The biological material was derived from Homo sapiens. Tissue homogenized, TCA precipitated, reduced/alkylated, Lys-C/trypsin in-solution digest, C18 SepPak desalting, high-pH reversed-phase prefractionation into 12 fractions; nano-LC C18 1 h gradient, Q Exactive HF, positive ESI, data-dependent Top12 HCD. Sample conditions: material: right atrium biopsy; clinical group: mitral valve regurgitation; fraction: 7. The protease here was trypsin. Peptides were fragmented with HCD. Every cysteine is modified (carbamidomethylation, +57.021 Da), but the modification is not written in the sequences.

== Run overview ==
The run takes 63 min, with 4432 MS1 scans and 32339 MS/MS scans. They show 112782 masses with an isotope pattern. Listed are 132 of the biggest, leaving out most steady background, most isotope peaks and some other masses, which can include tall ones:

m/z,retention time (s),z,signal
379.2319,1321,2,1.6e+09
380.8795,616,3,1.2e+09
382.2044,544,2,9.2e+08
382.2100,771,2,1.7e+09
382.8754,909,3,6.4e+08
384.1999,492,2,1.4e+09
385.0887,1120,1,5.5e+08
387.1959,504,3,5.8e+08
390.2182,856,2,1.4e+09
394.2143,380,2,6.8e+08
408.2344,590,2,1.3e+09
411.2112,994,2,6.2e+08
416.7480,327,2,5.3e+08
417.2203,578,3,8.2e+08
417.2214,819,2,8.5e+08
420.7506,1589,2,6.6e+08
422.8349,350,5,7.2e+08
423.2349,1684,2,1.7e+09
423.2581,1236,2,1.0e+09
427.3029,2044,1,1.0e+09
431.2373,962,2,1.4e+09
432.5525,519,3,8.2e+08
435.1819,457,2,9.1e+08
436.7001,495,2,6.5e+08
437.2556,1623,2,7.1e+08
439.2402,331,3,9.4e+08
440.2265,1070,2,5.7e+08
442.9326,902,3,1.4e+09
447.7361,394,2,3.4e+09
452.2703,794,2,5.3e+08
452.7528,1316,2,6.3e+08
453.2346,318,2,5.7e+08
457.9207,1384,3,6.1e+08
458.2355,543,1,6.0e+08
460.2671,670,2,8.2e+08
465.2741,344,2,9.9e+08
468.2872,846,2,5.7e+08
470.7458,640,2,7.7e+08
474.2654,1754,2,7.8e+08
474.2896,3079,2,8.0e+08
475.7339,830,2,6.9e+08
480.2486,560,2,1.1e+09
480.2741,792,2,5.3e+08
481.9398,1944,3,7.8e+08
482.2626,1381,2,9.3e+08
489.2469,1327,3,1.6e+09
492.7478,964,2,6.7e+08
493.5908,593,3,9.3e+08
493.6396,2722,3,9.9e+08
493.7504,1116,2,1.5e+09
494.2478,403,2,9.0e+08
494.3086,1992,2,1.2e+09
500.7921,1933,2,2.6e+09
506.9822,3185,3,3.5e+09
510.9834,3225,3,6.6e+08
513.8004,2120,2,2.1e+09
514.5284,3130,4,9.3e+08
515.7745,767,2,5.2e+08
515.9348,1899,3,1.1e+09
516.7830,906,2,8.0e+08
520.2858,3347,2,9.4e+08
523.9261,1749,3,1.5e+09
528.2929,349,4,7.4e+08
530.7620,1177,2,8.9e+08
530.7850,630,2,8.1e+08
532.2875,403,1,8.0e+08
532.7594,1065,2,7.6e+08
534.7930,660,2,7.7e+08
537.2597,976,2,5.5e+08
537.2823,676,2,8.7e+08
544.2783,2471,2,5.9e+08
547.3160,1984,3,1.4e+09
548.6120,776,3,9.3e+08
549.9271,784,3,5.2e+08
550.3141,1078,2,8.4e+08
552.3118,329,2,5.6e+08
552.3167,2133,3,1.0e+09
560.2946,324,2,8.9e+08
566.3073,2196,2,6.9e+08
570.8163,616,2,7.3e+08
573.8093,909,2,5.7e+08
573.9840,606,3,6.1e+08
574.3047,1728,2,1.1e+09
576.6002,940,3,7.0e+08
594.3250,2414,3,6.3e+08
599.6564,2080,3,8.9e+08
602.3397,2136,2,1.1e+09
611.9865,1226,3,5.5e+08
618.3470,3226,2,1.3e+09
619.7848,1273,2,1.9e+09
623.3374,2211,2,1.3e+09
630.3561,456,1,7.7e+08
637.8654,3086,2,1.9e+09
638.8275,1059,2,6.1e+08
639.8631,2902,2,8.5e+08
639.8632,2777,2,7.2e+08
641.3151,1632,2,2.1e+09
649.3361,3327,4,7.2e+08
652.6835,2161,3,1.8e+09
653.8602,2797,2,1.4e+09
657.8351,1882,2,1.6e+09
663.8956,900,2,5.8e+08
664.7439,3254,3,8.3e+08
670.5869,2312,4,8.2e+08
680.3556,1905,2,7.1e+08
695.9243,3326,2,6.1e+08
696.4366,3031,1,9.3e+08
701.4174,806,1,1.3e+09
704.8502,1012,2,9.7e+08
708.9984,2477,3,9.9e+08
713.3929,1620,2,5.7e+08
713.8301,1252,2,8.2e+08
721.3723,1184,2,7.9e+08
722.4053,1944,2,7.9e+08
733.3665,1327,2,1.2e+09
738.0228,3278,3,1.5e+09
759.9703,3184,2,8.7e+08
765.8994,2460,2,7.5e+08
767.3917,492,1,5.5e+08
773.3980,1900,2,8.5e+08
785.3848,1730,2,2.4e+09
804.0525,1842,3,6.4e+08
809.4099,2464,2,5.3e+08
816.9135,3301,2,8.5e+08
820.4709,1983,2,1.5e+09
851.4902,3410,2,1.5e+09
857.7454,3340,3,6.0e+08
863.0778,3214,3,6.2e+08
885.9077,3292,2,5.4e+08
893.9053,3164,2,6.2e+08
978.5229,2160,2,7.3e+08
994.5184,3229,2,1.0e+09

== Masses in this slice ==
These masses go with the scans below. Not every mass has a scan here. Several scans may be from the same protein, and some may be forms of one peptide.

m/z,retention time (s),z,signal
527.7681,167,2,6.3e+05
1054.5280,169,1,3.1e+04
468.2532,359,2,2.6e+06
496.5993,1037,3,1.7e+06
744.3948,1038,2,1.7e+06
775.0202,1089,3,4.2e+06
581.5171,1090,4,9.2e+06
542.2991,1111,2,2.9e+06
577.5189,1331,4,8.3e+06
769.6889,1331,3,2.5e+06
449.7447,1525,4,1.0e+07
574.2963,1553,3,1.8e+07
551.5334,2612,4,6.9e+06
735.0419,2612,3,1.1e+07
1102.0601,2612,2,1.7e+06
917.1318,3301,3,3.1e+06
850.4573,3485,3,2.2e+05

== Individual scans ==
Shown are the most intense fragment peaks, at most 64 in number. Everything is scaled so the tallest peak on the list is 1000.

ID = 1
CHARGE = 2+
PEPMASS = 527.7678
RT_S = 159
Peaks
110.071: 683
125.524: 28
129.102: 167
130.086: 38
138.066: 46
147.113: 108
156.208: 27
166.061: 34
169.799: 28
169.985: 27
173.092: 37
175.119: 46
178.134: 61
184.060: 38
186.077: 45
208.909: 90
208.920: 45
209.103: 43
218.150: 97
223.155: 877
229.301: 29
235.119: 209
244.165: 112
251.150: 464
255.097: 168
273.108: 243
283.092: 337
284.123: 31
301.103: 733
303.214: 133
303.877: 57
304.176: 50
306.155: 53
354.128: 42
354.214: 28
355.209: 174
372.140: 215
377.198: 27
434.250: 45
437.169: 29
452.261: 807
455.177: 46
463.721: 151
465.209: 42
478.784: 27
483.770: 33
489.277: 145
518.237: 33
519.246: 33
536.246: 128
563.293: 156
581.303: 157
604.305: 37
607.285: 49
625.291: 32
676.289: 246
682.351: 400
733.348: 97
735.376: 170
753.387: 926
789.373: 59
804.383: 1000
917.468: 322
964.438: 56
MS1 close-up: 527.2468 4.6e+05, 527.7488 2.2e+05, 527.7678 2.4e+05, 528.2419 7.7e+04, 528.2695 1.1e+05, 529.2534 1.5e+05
Interpreted peaks:
| m/z | ion |
|---|---|
| 147.113 | y1 +K |
| 303.214 | y2 +R |
| 489.277 | y4 +AD |
| 604.305 | y5 +D |
| 733.348 | y6 +E |
| 804.383 | y7 +A |
| 917.468 | y8 +I |
| 251.150 | b2 +HI |
| 129.102 | y1-18 |
| 130.086 | y1-17 |
| 304.176 | b3-18 |
| 223.155 | a2 |
| 110.071 | imm. H |
Leading candidate: HIAEDADRK
Assignment confidence: 99%
Source protein: Tropomyosin alpha-1 chain (TPM1, P09493)

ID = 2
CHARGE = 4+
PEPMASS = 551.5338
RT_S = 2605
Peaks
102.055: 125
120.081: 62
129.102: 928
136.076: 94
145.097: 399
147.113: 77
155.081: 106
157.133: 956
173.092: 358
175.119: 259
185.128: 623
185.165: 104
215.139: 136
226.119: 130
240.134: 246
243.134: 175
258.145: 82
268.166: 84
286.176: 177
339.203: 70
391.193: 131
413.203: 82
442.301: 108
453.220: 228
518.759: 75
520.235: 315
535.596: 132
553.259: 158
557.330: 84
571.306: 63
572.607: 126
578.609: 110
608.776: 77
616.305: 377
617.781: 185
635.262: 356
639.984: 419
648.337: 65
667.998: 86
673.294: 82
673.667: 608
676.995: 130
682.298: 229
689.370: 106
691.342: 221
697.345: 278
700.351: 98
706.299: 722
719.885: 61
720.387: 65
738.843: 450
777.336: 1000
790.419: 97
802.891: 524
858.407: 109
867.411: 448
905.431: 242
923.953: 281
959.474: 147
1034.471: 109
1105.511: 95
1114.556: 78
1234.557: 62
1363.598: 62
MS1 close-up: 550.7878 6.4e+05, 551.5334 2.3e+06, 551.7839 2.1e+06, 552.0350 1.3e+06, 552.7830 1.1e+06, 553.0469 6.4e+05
Interpreted peaks:
| m/z | ion |
|---|---|
| 175.119 | y1 +R |
| 391.193 | y3 +SE |
| 520.235 | y4 +E |
| 635.262 | y5 +D |
| 706.299 | y6 +A |
| 777.336 | y7 +A |
| 905.431 | y8 +K |
| 453.220 | y8(2+) |
| 1034.471 | y9 +E |
| 1105.511 | y10 +A |
| 553.259 | y10(2+) |
| 1234.557 | y11 +E |
| 617.781 | y11(2+) |
| 1363.598 | y12 +E |
| 682.298 | y12(2+) |
| 738.843 | y13(2+) +L |
| 802.891 | y14(2+) +K |
| 535.596 | y14(3+) |
| 867.411 | y15(2+) +Q[Deamidated] |
| 578.609 | y15(3+) |
| 923.953 | y16(2+) +L |
| 616.305 | y16(3+) |
| 959.474 | y17(2+) +A |
| 639.984 | y17(3+) |
| 673.667 | y18(3+) +T |
| 697.345 | y19(3+) +A |
| 185.128 | b2 +LA |
| 286.176 | b3 +T |
| 608.776 | y11-18(2+) |
| 673.294 | y12-18(2+) |
| 858.407 | y15-18(2+) |
| 268.166 | b3-18 |
| 339.203 | b4-18 |
| 157.133 | a2 |
| 145.097 | internal AT-28 |
| 155.081 | internal AT-18 |
| 173.092 | internal AT |
| 215.139 | internal LQ[Deamidated]-28 |
| 243.134 | internal LQ[Deamidated] |
| 258.145 | internal Q[Deamidated]K |
| 102.055 | imm. E |
Leading candidate: LATALQ[Deamidated]KLEEAEKAADESER
Assignment confidence: 98%
Source protein: Tropomyosin alpha-1 chain (TPM1, P09493) (or a close relative)

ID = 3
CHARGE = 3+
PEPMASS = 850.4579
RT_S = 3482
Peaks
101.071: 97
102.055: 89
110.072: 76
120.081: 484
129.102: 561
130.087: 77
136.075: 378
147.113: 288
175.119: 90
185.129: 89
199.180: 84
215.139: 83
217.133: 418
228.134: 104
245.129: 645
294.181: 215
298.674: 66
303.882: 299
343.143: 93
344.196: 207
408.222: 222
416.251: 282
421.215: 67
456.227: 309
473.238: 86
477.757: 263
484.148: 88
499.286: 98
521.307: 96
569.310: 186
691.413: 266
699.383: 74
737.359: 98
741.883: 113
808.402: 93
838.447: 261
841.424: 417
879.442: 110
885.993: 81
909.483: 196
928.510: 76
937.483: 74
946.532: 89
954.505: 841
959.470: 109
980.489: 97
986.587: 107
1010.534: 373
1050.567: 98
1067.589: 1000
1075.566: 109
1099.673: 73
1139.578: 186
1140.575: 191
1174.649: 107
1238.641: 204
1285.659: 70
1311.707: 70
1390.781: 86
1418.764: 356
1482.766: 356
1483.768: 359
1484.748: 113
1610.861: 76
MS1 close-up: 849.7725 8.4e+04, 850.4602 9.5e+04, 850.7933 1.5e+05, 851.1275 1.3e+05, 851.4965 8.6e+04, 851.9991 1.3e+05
Interpreted peaks:
| m/z | ion |
|---|---|
| 147.113 | y1 +K |
| 294.181 | y2 +F |
| 408.222 | y3 +N |
| 521.307 | y4 +L |
| 691.413 | y6 +GL |
| 838.447 | y7 +M[Oxidation] |
| 909.483 | y8 +A |
| 1010.534 | y9 +T |
| 1139.578 | y10 +E |
| 1238.641 | y11 +V |
| 1482.766 | y13 +PF |
| 741.883 | y13(2+) |
| 499.286 | b4 |
| 298.674 | b5(2+) +P |
| 841.424 | b7 +MN |
| 421.215 | b7(2+) |
| 954.505 | b8 +L |
| 477.757 | b8(2+) |
| 1067.589 | b9 +I |
| 1311.707 | b11 +PF |
| 129.102 | y1-18 |
| 130.087 | y1-17 |
| 946.532 | y9-64 |
| 1174.649 | y11-64 |
| 1418.764 | y13-64 |
| 937.483 | b8-17 |
| 1050.567 | b9-17 |
| 217.133 | internal PF-28 |
| 228.134 | internal NL |
| 245.129 | internal PF |
| 343.143 | internal PMN |
| 344.196 | internal PFV |
| 456.227 | internal PMNL |
| 473.238 | internal PFVE |
| 569.310 | internal PMNLI |
| 101.071 | imm. Q |
| 102.055 | imm. E |
| 120.081 | imm. F |
| 1140.575 | y10 13C |
| 1483.768 | y13 13C |
Leading candidate: KLEQPMNLIPFVETAM[Oxidation]GLLNFK
Assignment confidence: 99%
Source protein: Citramalyl-CoA lyase, mitochondrial (CLYBL, Q8N0X4)

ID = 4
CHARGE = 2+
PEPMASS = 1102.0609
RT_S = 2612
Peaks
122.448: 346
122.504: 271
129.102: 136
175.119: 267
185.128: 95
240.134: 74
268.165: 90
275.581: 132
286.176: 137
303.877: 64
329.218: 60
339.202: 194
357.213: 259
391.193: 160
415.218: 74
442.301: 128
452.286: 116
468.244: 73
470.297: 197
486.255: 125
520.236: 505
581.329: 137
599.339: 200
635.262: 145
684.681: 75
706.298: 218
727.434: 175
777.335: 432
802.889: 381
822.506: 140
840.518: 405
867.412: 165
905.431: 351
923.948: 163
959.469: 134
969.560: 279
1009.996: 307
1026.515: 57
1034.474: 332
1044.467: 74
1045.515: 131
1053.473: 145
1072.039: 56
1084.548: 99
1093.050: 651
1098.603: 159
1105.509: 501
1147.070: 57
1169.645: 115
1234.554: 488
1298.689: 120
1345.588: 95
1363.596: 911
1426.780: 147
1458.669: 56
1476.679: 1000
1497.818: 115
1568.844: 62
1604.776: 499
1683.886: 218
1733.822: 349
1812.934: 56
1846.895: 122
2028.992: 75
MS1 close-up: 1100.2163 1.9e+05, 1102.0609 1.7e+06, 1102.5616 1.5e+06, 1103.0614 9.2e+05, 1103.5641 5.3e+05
Same neutral mass as scan 2, in a different charge state and at about the same time. Recurring here: scan 2's y9, y10, y11, y12, y14(2+), y15(2+), y16(2+) and y17(2+).
Interpreted peaks:
| m/z | ion |
|---|---|
| 175.119 | y1 +R |
| 391.193 | y3 +SE |
| 520.236 | y4 +E |
| 635.262 | y5 +D |
| 706.298 | y6 +A |
| 777.335 | y7 +A |
| 905.431 | y8 +K |
| 1034.474 | y9 +E |
| 1105.509 | y10 +A |
| 1234.554 | y11 +E |
| 1363.596 | y12 +E |
| 1476.679 | y13 +L |
| 1604.776 | y14 +K |
| 802.889 | y14(2+) |
| 1733.822 | y15 +Q[Deamidated] |
| 867.412 | y15(2+) |
| 1846.895 | y16 +L |
| 923.948 | y16(2+) |
| 959.469 | y17(2+) +A |
| 1009.996 | y18(2+) +T |
| 1045.515 | y19(2+) +A |
| 185.128 | b2 +LA |
| 286.176 | b3 +T |
| 357.213 | b4 +A |
| 470.297 | b5 +L |
| 599.339 | b6 +Q[Deamidated] |
| 727.434 | b7 +K |
| 840.518 | b8 +L |
| 969.560 | b9 +E |
| 1098.603 | b10 +E |
| 1169.645 | b11 +A |
| 1298.689 | b12 +E |
| 1426.780 | b13 +K |
| 1497.818 | b14 +A |
| 1568.844 | b15 +A |
| 1683.886 | b16 +D |
| 1812.934 | b17 +E |
| 2028.992 | b19 +SE |
| 1345.588 | y12-18 |
| 1458.669 | y13-18 |
| 268.165 | b3-18 |
| 339.202 | b4-18 |
| 452.286 | b5-18 |
| 581.329 | b6-18 |
| 822.506 | b8-18 |
| 329.218 | a4 |
| 442.301 | a5 |
| 1093.050 | precursor-18(2+) |
| 415.218 | internal TALQ[Deamidated] |
Leading candidate: LATALQ[Deamidated]KLEEAEKAADESER
Assignment confidence: 99%
Source protein: Tropomyosin alpha-1 chain (TPM1, P09493) (or a close relative)

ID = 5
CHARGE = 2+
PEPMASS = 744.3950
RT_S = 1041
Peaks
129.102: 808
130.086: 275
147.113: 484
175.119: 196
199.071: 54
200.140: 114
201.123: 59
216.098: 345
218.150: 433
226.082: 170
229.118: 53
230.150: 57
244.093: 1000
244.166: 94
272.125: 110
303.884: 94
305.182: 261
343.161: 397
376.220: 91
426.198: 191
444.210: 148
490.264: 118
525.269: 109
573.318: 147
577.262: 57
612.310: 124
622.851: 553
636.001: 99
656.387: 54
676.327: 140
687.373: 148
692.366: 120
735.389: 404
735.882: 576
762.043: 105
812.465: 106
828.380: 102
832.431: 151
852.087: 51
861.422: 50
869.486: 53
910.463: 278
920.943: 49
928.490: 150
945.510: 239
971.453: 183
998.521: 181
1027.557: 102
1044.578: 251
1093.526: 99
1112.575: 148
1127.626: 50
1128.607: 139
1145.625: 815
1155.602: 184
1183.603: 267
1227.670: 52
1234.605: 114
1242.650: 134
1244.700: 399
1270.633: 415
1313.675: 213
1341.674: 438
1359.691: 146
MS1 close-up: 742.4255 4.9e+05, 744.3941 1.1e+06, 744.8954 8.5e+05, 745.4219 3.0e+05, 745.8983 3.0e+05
Interpreted peaks:
| m/z | ion |
|---|---|
| 147.113 | y1 +K |
| 218.150 | y2 +A |
| 305.182 | y3 +S |
| 376.220 | y4 +A |
| 490.264 | y5 +N |
| 676.327 | y7 +GE |
| 832.431 | y8 +R |
| 945.510 | y9 +L |
| 1044.578 | y10 +V |
| 1145.625 | y11 +T |
| 573.318 | y11(2+) |
| 1244.700 | y12 +V |
| 622.851 | y12(2+) |
| 687.373 | y13(2+) +E |
| 244.093 | b2 +NE |
| 343.161 | b3 +V |
| 444.210 | b4 +T |
| 812.465 | b7 +VLR |
| 869.486 | b8 +G |
| 998.521 | b9 +E |
| 1112.575 | b10 +N |
| 1183.603 | b11 +A |
| 1270.633 | b12 +S |
| 1341.674 | b13 +A |
| 129.102 | y1-18 |
| 130.086 | y1-17 |
| 200.140 | y2-18 |
| 201.123 | y2-17 |
| 928.490 | y9-17 |
| 1027.557 | y10-17 |
| 1127.626 | y11-18 |
| 1128.607 | y11-17 |
| 1227.670 | y12-17 |
| 226.082 | b2-18 |
| 426.198 | b4-18 |
| 525.269 | b5-18 |
| 216.098 | a2 |
| 1242.650 | a12 |
| 1313.675 | a13 |
| 735.389 | precursor-18(2+) |
| 735.882 | precursor-17(2+) |
| 229.118 | internal EV |
Leading candidate: NEVTVLRGENASAK
Assignment confidence: 99%
Source protein: CAP-Gly domain-containing linker protein 1 (CLIP1, P30622)

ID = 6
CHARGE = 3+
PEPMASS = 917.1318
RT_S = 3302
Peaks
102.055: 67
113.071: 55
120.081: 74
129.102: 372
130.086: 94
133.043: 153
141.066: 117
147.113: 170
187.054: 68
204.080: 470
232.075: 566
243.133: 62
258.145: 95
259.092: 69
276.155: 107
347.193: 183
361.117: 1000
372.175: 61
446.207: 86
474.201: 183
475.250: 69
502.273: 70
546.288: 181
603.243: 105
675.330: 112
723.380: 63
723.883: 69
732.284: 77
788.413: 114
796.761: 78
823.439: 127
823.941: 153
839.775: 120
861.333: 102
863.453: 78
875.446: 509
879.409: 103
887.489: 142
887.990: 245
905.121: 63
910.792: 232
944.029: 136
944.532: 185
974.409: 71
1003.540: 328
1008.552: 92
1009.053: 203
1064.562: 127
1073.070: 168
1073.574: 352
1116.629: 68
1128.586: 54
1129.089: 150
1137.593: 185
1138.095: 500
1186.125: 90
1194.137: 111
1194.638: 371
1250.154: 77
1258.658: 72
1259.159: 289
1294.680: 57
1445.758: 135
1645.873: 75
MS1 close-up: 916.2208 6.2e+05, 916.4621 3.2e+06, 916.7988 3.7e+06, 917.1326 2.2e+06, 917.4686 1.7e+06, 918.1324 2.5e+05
Interpreted peaks:
| m/z | ion |
|---|---|
| 147.113 | y1 +K |
| 276.155 | y2 +E |
| 347.193 | y3 +A |
| 475.250 | y4 +Q |
| 546.288 | y5 +A |
| 675.330 | y6 +E |
| 788.413 | y7 +L |
| 875.446 | y8 +S |
| 1003.540 | y9 +K |
| 502.273 | y9(2+) |
| 1116.629 | y10 +L |
| 1445.758 | y13 +TNN |
| 723.380 | y13(2+) |
| 1645.873 | y15 +TV |
| 823.439 | y15(2+) |
| 887.489 | y16(2+) +K |
| 944.029 | y17(2+) +L |
| 1008.552 | y18(2+) +E |
| 1073.070 | y19(2+) +E |
| 1137.593 | y20(2+) +E |
| 1194.137 | y21(2+) +L |
| 1258.658 | y22(2+) +E |
| 232.075 | b2 +CA |
| 361.117 | b3 +E |
| 474.201 | b4 +L |
| 603.243 | b5 +E |
| 732.284 | b6 +E |
| 861.333 | b7 +E |
| 974.409 | b8 +L |
| 129.102 | y1-18 |
| 130.086 | y1-17 |
| 258.145 | y2-18 |
| 1064.562 | y19-17(2+) |
| 1128.586 | y20-18(2+) |
| 1129.089 | y20-17(2+) |
| 1250.154 | y22-17(2+) |
| 133.043 | a1 |
| 204.080 | a2 |
| 446.207 | a4 |
| 910.792 | precursor-17(3+) |
| 243.133 | internal EL |
| 259.092 | internal EE |
| 372.175 | internal ELE |
| 102.055 | imm. E |
| 723.883 | y13(2+) 13C |
| 823.941 | y15(2+) 13C |
| 887.990 | y16(2+) 13C |
| 944.532 | y17(2+) 13C |
| 1009.053 | y18(2+) 13C |
| 1073.574 | y19(2+) 13C |
| 1138.095 | y20(2+) 13C |
| 1194.638 | y21(2+) 13C |
| 1259.159 | y22(2+) 13C |
Leading candidate: CAELEEELKTVTNNLKSLEAQAEK via the M+2 peak
Assignment confidence: 99%
Source protein: Tropomyosin alpha-1 chain (TPM1, P09493)

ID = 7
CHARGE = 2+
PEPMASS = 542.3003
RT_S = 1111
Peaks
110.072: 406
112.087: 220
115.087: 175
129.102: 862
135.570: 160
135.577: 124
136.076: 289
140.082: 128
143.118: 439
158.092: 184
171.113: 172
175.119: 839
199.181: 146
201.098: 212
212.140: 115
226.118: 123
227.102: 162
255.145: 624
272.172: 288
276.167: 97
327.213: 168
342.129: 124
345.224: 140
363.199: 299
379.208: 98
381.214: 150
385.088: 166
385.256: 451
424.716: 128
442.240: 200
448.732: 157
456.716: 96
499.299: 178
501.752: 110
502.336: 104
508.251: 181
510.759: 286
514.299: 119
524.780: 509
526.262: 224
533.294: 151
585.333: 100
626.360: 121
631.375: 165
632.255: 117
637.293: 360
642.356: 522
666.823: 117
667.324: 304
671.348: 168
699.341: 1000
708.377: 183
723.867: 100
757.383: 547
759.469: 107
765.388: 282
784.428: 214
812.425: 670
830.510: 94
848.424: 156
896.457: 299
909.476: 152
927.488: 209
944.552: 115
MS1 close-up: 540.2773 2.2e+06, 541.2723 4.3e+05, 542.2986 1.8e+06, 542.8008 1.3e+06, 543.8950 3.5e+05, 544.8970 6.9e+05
Interpreted peaks:
| m/z | ion |
|---|---|
| 175.119 | y1 +R |
| 272.172 | y2 +P |
| 385.256 | y3 +L |
| 514.299 | y4 +E |
| 585.333 | y5 +A |
| 642.356 | y6 +G |
| 757.383 | y7 +D |
| 171.113 | b2 +GL |
| 327.213 | b3 +R |
| 442.240 | b4 +D |
| 699.341 | b7 +GAE |
| 812.425 | b8 +L |
| 909.476 | b9 +P |
| 158.092 | y1-17 |
| 255.145 | y2-17 |
| 896.457 | y8-17 |
| 448.732 | y8-17(2+) |
| 143.118 | a2 |
| 671.348 | a7 |
| 784.428 | a8 |
| 533.294 | precursor-18(2+) |
| 112.087 | imm. R-17 |
Leading candidate: GLRDGAELPR
Assignment confidence: 99%
Source protein: NF-kappa-B inhibitor-interacting Ras-like protein 2 (NKIRAS2, Q9NYR9)

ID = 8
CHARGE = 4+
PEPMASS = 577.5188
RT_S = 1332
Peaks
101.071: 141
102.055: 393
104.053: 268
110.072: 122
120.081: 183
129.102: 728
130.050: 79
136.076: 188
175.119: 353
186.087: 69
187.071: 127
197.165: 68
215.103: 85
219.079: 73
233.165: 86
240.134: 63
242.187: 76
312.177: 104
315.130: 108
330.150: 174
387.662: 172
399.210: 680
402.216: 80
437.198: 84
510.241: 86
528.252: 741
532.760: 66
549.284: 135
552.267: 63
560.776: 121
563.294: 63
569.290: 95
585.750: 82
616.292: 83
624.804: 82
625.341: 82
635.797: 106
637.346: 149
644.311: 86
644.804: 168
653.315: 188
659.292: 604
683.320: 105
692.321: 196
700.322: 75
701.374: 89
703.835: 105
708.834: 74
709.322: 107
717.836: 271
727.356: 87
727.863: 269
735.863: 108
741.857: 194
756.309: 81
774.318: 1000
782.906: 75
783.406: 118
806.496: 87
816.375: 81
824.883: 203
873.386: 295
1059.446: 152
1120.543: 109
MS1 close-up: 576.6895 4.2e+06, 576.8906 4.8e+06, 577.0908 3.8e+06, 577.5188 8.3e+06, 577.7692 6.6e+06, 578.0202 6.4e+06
Interpreted peaks:
| m/z | ion |
|---|---|
| 175.119 | y1 +R |
| 312.177 | y2 +H |
| 399.210 | y3 +S |
| 528.252 | y4 +E |
| 659.292 | y5 +M |
| 330.150 | y5(2+) |
| 774.318 | y6 +D |
| 387.662 | y6(2+) |
| 873.386 | y7 +V |
| 437.198 | y7(2+) |
| 1059.446 | y9 +GE |
| 242.187 | b2 +KL |
| 402.216 | b3 +C |
| 549.284 | b4 +F |
| 1120.543 | b9 |
| 560.776 | b9(2+) |
| 624.804 | b10(2+) +Q |
| 653.315 | b11(2+) +G |
| 717.836 | b12(2+) +E |
| 824.883 | b14(2+) +VD |
| 510.241 | y4-18 |
| 756.309 | y6-18 |
| 585.750 | y10-17(2+) |
| 552.267 | b9-17(2+) |
| 616.292 | b10-17(2+) |
| 644.311 | b11-18(2+) |
| 644.804 | b11-17(2+) |
| 708.834 | b12-18(2+) |
| 709.322 | b12-17(2+) |
| 816.375 | b14-17(2+) |
| 186.087 | internal NA |
| 187.071 | internal GE |
| 215.103 | internal VD |
| 315.130 | internal ENA |
| 101.071 | imm. Q |
| 102.055 | imm. E |
| 104.053 | imm. M |
| 110.072 | imm. H |
| 120.081 | imm. F |
Leading candidate: KLCFKENAEQGEVDMESHR
Assignment confidence: 99%
Source protein: CD99 antigen (CD99, P14209)

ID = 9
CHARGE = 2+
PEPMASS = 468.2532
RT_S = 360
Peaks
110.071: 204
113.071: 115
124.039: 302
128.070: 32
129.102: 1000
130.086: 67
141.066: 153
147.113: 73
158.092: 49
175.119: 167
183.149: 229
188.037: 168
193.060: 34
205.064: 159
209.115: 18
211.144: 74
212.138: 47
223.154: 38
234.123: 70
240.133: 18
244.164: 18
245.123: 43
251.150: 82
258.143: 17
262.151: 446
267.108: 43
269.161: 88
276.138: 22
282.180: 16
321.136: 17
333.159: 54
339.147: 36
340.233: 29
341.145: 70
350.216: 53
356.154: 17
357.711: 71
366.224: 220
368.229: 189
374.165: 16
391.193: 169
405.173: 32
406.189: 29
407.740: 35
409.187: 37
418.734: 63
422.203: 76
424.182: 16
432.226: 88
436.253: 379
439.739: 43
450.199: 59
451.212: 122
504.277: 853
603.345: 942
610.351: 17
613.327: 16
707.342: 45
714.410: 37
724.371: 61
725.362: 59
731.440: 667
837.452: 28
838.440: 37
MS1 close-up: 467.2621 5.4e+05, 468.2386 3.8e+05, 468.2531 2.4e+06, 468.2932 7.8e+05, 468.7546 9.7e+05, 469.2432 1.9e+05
Interpreted peaks:
| m/z | ion |
|---|---|
| 175.119 | y1 +R |
| 262.151 | y2 +S |
| 391.193 | y3 +E |
| 504.277 | y4 +I |
| 603.345 | y5 +V |
| 731.440 | y6 +K |
| 366.224 | y6(2+) |
| 439.739 | y7(2+) +M[Oxidation] |
| 205.064 | b2 +GM[Oxidation] |
| 333.159 | b3 +K |
| 432.226 | b4 +V |
| 158.092 | y1-17 |
| 245.123 | y2-17 |
| 374.165 | y3-17 |
| 714.410 | y6-17 |
| 357.711 | y6-17(2+) |
| 407.740 | y7-64(2+) |
| 141.066 | b2-64 |
| 269.161 | b3-64 |
| 368.229 | b4-64 |
| 610.351 | b6-64 |
| 436.253 | precursor-64(2+) |
| 276.138 | internal M[Oxidation]K |
Leading candidate: GM[Oxidation]KVIESR
Assignment confidence: 99%
Source protein: Tropomyosin alpha-1 chain (TPM1, P09493)

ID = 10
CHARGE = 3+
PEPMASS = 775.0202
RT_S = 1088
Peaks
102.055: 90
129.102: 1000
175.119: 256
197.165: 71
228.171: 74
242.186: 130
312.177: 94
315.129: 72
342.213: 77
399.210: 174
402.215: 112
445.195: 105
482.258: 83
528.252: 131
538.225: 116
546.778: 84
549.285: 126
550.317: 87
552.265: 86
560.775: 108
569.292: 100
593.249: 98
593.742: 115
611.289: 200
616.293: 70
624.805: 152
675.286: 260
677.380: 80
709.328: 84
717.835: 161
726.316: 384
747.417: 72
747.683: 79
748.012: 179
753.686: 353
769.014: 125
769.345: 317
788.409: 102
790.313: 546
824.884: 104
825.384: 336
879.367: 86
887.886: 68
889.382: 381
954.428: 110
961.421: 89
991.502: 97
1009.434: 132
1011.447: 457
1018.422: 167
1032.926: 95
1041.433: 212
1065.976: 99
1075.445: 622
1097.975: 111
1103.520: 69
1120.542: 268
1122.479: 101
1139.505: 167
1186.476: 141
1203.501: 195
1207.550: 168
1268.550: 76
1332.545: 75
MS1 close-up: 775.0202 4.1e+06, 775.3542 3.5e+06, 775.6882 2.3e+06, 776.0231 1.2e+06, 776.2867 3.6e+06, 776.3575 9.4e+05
Against scan 8, the neutral mass is about 15.99 Da heavier. Recurring here: that scan's b9(2+), b10(2+), b12(2+), b14(2+), y1, y2, y3 and y4. Moved by the same mass, divided by the ion's charge: scan 8's y5 to 675.286, y6 to 790.313, y7 to 889.382, y7(2+) to 445.195, y9 to 1075.445.
Interpreted peaks:
| m/z | ion |
|---|---|
| 175.119 | y1 +R |
| 312.177 | y2 +H |
| 399.210 | y3 +S |
| 528.252 | y4 +E |
| 675.286 | y5 +M[Oxidation] |
| 790.313 | y6 +D |
| 889.382 | y7 +V |
| 445.195 | y7(2+) |
| 1018.422 | y8 +E |
| 1075.445 | y9 +G |
| 538.225 | y9(2+) |
| 1203.501 | y10 +Q |
| 1332.545 | y11 +E |
| 887.886 | y15(2+) |
| 961.421 | y16(2+) +F |
| 1041.433 | y17(2+) +C |
| 1097.975 | y18(2+) +L |
| 242.186 | b2 +KL |
| 402.215 | b3 +C |
| 549.285 | b4 +F |
| 677.380 | b5 +K |
| 991.502 | b8 +ENA |
| 1120.542 | b9 +E |
| 560.775 | b9(2+) |
| 624.805 | b10(2+) +Q |
| 717.835 | b12(2+) +GE |
| 824.884 | b14(2+) +VD |
| 611.289 | y5-64 |
| 726.316 | y6-64 |
| 825.384 | y7-64 |
| 954.428 | y8-64 |
| 1011.447 | y9-64 |
| 1139.505 | y10-64 |
| 1186.476 | y10-17 |
| 593.249 | y10-18(2+) |
| 593.742 | y10-17(2+) |
| 1268.550 | y11-64 |
| 879.367 | y15-17(2+) |
| 1009.434 | y17-64(2+) |
| 1032.926 | y17-17(2+) |
| 1065.976 | y18-64(2+) |
| 788.409 | b6-18 |
| 1103.520 | b9-17 |
| 552.265 | b9-17(2+) |
| 616.293 | b10-17(2+) |
| 709.328 | b12-17(2+) |
| 753.686 | precursor-64(3+) |
| 769.014 | precursor-18(3+) |
| 769.345 | precursor-17(3+) |
| 315.129 | internal ENA |
| 102.055 | imm. E |
Leading candidate: KLCFKENAEQGEVDM[Oxidation]ESHR
Assignment confidence: 99%
Source protein: CD99 antigen (CD99, P14209)

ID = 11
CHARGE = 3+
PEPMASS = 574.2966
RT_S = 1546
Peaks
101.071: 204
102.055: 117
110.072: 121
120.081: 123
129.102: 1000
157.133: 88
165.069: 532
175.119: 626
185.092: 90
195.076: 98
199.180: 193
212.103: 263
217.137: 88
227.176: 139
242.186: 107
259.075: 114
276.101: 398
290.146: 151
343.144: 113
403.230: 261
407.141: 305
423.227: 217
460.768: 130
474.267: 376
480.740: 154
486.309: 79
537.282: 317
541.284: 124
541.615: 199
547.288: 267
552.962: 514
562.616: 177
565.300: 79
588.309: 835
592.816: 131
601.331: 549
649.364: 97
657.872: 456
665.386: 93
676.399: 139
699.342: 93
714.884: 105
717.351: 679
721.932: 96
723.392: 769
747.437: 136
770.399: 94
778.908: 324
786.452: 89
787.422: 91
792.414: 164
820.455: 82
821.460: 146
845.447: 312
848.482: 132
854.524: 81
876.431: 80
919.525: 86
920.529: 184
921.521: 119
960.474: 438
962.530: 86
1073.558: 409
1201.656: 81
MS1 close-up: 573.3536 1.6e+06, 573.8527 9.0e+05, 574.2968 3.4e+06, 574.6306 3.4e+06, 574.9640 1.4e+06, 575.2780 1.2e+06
Interpreted peaks:
| m/z | ion |
|---|---|
| 175.119 | y1 +R |
| 290.146 | y2 +D |
| 403.230 | y3 +I |
| 474.267 | y4 +A |
| 588.309 | y5 +N |
| 717.351 | y6 +E |
| 845.447 | y7 +K |
| 423.227 | y7(2+) |
| 960.474 | y8 +D |
| 480.740 | y8(2+) |
| 1073.558 | y9 +L |
| 537.282 | y9(2+) |
| 1201.656 | y10 +K |
| 601.331 | y10(2+) |
| 657.872 | y11(2+) +L |
| 723.392 | y12(2+) +M |
| 787.422 | y13(2+) +Q |
| 276.101 | b2 +M[Oxidation]Q |
| 407.141 | b3 +M |
| 876.431 | b7 |
| 699.342 | y6-18 |
| 592.816 | y10-17(2+) |
| 649.364 | y11-17(2+) |
| 714.884 | y12-17(2+) |
| 778.908 | y13-17(2+) |
| 212.103 | b2-64 |
| 259.075 | b2-17 |
| 343.144 | b3-64 |
| 552.962 | precursor-64(3+) |
| 242.186 | internal LK |
| 486.309 | internal MLKL |
| 101.071 | imm. Q |
| 102.055 | imm. E |
Leading candidate: M[Oxidation]QMLKLDKENAIDR
Assignment confidence: 50%
Alternative assignments: M[Oxidation]QMLKLDKENALDR (50%)
I/L variants: identical fragment masses.
Source protein: Tropomyosin alpha-1 chain (TPM1, P09493) (or a close relative)

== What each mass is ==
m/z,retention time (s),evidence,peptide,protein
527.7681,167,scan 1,HIAEDADRK,TPM1
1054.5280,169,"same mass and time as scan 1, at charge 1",HIAEDADRK,TPM1
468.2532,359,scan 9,GM[Oxidation]KVIESR,TPM1
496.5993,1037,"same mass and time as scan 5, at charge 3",NEVTVLRGENASAK,CLIP1
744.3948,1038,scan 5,NEVTVLRGENASAK,CLIP1
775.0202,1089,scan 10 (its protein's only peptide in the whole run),KLCFKENAEQGEVDM[Oxidation]ESHR,CD99 (rests on one peptide)
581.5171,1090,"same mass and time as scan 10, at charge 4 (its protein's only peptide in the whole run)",KLCFKENAEQGEVDM[Oxidation]ESHR,CD99 (rests on one peptide)
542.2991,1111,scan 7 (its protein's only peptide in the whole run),GLRDGAELPR,NKIRAS2 (rests on one peptide)
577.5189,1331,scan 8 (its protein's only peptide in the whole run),KLCFKENAEQGEVDMESHR,CD99 (rests on one peptide)
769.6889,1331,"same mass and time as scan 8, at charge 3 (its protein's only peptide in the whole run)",KLCFKENAEQGEVDMESHR,CD99 (rests on one peptide)
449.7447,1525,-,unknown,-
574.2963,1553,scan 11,M[Oxidation]QMLKLDKENAIDR (I or L uncertain),TPM1 (or a close relative)
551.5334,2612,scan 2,LATALQ[Deamidated]KLEEAEKAADESER,TPM1 (or a close relative)
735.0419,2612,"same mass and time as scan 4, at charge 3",LATALQ[Deamidated]KLEEAEKAADESER,TPM1 (or a close relative)
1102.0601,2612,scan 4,LATALQ[Deamidated]KLEEAEKAADESER,TPM1 (or a close relative)
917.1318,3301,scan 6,CAELEEELKTVTNNLKSLEAQAEK via the M+2 peak,TPM1
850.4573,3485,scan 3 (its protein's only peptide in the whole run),KLEQPMNLIPFVETAM[Oxidation]GLLNFK,CLYBL (rests on one peptide)

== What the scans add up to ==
- Scans 1, 2, 4, 6, 9 and 11: 5 peptides of Tropomyosin alpha-1 chain (TPM1, P09493). These scans cover residues 8-21, 106-133, 153-161 and 190-213 of its 284 residues. 2 of the peptides could also come from a close relative.